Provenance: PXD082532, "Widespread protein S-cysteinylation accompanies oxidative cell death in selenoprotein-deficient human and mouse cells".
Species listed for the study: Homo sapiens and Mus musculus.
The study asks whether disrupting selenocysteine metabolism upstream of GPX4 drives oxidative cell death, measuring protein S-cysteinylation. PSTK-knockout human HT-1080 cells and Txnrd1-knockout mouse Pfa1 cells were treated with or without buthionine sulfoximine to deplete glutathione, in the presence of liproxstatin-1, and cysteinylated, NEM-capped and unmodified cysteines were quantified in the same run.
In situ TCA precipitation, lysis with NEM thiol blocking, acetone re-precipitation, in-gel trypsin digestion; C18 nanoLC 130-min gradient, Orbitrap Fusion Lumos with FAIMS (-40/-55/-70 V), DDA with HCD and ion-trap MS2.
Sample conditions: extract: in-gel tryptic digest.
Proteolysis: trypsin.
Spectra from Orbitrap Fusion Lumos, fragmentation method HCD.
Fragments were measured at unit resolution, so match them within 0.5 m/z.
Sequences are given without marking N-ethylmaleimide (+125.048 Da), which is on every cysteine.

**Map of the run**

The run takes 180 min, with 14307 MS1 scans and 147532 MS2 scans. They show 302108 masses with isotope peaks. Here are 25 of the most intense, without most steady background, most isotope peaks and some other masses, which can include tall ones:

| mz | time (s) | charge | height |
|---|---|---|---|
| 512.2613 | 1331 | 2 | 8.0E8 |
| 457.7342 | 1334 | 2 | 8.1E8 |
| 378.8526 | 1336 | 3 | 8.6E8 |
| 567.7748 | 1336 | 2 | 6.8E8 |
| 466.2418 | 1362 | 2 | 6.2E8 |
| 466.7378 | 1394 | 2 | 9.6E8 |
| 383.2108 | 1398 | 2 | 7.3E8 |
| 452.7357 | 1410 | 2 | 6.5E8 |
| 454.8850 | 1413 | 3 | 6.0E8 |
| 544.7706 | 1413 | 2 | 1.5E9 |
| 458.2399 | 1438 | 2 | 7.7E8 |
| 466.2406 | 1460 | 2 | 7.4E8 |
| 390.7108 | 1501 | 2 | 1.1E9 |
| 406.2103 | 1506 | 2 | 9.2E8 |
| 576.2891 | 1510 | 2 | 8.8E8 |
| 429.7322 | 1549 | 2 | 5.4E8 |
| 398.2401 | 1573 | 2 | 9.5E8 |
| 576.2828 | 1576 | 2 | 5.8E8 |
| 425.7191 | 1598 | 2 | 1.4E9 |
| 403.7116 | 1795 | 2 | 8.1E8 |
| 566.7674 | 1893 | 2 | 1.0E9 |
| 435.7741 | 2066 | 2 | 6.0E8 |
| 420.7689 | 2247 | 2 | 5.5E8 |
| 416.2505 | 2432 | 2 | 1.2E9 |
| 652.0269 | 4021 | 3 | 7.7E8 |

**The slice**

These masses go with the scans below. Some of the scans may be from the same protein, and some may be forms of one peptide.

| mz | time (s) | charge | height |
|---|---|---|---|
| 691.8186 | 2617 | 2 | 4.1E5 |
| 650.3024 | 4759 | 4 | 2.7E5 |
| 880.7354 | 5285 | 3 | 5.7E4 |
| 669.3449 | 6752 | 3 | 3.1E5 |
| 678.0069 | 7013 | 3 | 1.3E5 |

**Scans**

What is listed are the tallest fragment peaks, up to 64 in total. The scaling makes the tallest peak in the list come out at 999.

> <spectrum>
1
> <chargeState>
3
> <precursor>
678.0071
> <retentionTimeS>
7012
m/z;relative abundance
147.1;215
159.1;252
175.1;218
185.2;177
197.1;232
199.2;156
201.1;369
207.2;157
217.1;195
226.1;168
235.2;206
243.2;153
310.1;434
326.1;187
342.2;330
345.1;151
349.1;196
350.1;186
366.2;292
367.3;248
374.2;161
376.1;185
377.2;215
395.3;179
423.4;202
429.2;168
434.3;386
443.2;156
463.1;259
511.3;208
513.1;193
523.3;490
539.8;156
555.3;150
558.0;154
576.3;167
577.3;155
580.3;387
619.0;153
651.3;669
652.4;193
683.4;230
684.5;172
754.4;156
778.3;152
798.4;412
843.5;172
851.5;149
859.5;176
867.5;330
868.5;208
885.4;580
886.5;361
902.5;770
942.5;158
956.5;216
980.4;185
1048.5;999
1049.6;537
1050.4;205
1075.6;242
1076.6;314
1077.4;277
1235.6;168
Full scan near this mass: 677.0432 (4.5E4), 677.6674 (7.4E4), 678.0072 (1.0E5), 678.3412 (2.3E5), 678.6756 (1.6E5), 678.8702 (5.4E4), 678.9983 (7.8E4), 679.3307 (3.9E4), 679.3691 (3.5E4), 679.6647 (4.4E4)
What each peak is:
147.1,y1
310.1,y2
423.4,y3
683.4,y5
342.2,y5^2
1048.5,y8
523.3,b5
580.3,b6
651.3,b7
376.1,b4-18
377.2,b4-17
434.3,b9-18^2
366.2,a4
443.2,b9^2 or y7^2
798.4,y6 or b8
867.5,y7-18 or b9-18
885.4,y7 or b9
652.4,b7 13C
1049.6,y8 13C
Suggested sequence: [+26.0157]-NGPVEGAFSVYSDFLLYK (confidence 0.80)
Protein: Cathepsin B (CTSB, P07858, Homo sapiens), if the peptide is right

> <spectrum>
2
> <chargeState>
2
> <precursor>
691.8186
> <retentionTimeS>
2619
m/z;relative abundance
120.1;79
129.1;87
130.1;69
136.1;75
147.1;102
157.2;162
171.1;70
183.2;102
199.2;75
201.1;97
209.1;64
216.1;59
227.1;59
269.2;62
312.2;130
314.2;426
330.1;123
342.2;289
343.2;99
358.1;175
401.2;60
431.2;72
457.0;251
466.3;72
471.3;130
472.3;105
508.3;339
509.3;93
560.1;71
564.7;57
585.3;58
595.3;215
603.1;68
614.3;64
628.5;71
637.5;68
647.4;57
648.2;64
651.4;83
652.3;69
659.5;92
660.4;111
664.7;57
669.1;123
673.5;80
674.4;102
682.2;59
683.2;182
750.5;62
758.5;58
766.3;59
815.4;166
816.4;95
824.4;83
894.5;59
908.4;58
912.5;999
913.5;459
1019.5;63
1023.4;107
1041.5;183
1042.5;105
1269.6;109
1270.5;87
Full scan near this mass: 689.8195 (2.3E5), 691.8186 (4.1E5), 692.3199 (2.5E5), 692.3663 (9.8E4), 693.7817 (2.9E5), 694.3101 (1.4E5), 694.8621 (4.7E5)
What each peak is:
147.1,y1
508.3,y4
595.3,y5
758.5,y6
815.4,y7
912.5,y8
457.0,y8^2
1041.5,y9
1269.6,y10
342.2,b2
471.3,b3
129.1,y1-18
894.5,y8-18
1023.4,y9-18
314.2,a2
683.2,precursor-18^2
136.1,imm. Y
509.3,y4 13C
816.4,y7 13C
913.5,y8 13C
1042.5,y9 13C
1270.5,y10 13C
Suggested sequence: ICEPGYSPTYK (confidence 0.99)
Protein: Cathepsin B (CTSB, P07858, Homo sapiens)

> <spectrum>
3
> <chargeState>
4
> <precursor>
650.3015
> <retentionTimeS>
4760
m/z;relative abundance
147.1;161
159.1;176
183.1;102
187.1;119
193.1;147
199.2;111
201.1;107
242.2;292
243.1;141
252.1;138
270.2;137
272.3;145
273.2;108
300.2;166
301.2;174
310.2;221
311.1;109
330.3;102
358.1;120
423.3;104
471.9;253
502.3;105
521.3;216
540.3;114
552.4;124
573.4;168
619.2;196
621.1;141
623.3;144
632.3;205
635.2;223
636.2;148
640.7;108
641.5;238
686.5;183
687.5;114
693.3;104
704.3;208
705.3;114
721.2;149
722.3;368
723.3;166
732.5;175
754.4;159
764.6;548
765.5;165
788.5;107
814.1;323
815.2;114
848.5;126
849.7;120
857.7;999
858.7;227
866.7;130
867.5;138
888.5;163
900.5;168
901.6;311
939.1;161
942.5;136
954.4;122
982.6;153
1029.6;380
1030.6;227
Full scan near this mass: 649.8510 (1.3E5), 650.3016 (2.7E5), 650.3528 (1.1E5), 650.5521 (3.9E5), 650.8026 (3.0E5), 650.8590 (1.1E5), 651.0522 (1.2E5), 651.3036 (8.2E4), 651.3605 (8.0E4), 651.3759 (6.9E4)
What each peak is:
147.1,y1
310.2,y2
423.3,y3
552.4,y4
623.3,y5
754.4,y6
867.5,y7
982.6,y8
721.2,y12^2
764.6,y13^2
814.1,y14^2
857.7,y15^2
939.1,y16^2
301.2,b2
358.1,b3
521.3,b4
635.2,b5
722.3,b6
866.7,b15^2
704.3,b6-18
954.4,b8-18
330.3,a3
723.3,b6 13C
Suggested sequence: HYGYNSYSVSNSEKDIMAEIYK (confidence 0.99)
Protein: Cathepsin B (CTSB, P07858, Homo sapiens)

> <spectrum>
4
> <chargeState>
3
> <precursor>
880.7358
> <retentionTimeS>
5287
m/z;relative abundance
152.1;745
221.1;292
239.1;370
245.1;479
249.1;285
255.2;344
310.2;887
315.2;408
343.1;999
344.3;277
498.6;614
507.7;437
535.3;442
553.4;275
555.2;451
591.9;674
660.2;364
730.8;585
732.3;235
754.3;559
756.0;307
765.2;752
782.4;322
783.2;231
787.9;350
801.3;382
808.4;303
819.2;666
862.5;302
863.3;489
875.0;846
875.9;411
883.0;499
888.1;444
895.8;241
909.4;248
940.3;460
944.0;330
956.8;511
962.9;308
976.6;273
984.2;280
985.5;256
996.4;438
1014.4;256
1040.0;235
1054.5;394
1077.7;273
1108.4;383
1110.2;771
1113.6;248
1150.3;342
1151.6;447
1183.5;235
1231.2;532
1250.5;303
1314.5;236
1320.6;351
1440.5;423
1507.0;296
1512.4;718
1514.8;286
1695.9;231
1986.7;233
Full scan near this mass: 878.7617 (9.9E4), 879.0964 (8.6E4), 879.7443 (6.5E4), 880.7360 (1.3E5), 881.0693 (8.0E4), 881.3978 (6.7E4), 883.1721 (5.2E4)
What each peak is: none
Suggested sequence: no confident match

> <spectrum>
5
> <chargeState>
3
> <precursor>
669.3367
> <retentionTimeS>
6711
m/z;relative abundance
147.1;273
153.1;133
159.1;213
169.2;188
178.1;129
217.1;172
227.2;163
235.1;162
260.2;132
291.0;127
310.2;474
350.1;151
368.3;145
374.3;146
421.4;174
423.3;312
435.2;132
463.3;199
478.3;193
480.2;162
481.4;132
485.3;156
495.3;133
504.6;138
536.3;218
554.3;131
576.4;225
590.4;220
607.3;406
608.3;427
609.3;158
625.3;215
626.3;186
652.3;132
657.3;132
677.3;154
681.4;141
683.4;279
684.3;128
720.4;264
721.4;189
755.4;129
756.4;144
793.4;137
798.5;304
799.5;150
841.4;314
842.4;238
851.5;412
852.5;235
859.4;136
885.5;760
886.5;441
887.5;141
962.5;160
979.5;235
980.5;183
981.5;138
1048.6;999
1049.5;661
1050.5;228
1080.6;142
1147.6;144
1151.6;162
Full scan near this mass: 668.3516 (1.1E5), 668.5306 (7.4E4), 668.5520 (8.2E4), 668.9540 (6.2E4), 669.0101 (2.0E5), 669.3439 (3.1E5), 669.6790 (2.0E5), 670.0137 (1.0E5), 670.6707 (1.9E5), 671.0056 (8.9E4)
What each peak is:
147.1,y1
310.2,y2
423.3,y3
536.3,y4
683.4,y5
798.5,y6
885.5,y7
1048.6,y8
1147.6,y9
368.3,b4
554.3,b6
625.3,b7
859.4,b9
607.3,b7-18
608.3,b7-17
841.4,b9-18
421.4,b9-18^2
480.2,b5-17 or b10^2
755.4,y13^2 or b8-17
609.3,b7-17 13C
684.3,y5 13C
799.5,y6 13C
886.5,y7 13C
1049.5,y8 13C
Suggested sequence: NGPVEGAFSVYSDFLLYK (confidence 0.99)
Protein: Cathepsin B (CTSB, P07858, Homo sapiens)

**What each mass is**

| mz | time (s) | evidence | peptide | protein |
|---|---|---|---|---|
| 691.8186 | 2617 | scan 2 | ICEPGYSPTYK | CTSB |
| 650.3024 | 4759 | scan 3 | HYGYNSYSVSNSEKDIMAEIYK | CTSB |
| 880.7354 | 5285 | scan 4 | unknown | - |
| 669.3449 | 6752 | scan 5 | NGPVEGAFSVYSDFLLYK | CTSB |
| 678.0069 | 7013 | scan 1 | [+26.0157]-NGPVEGAFSVYSDFLLYK (uncertain) | CTSB, if the peptide is right |

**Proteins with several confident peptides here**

- Scans 2, 3 and 5: 3 peptides of Cathepsin B (CTSB, P07858, Homo sapiens). These scans cover residues 210-220 and 224-263 of its 339 residues. Scan 1 may belong here too.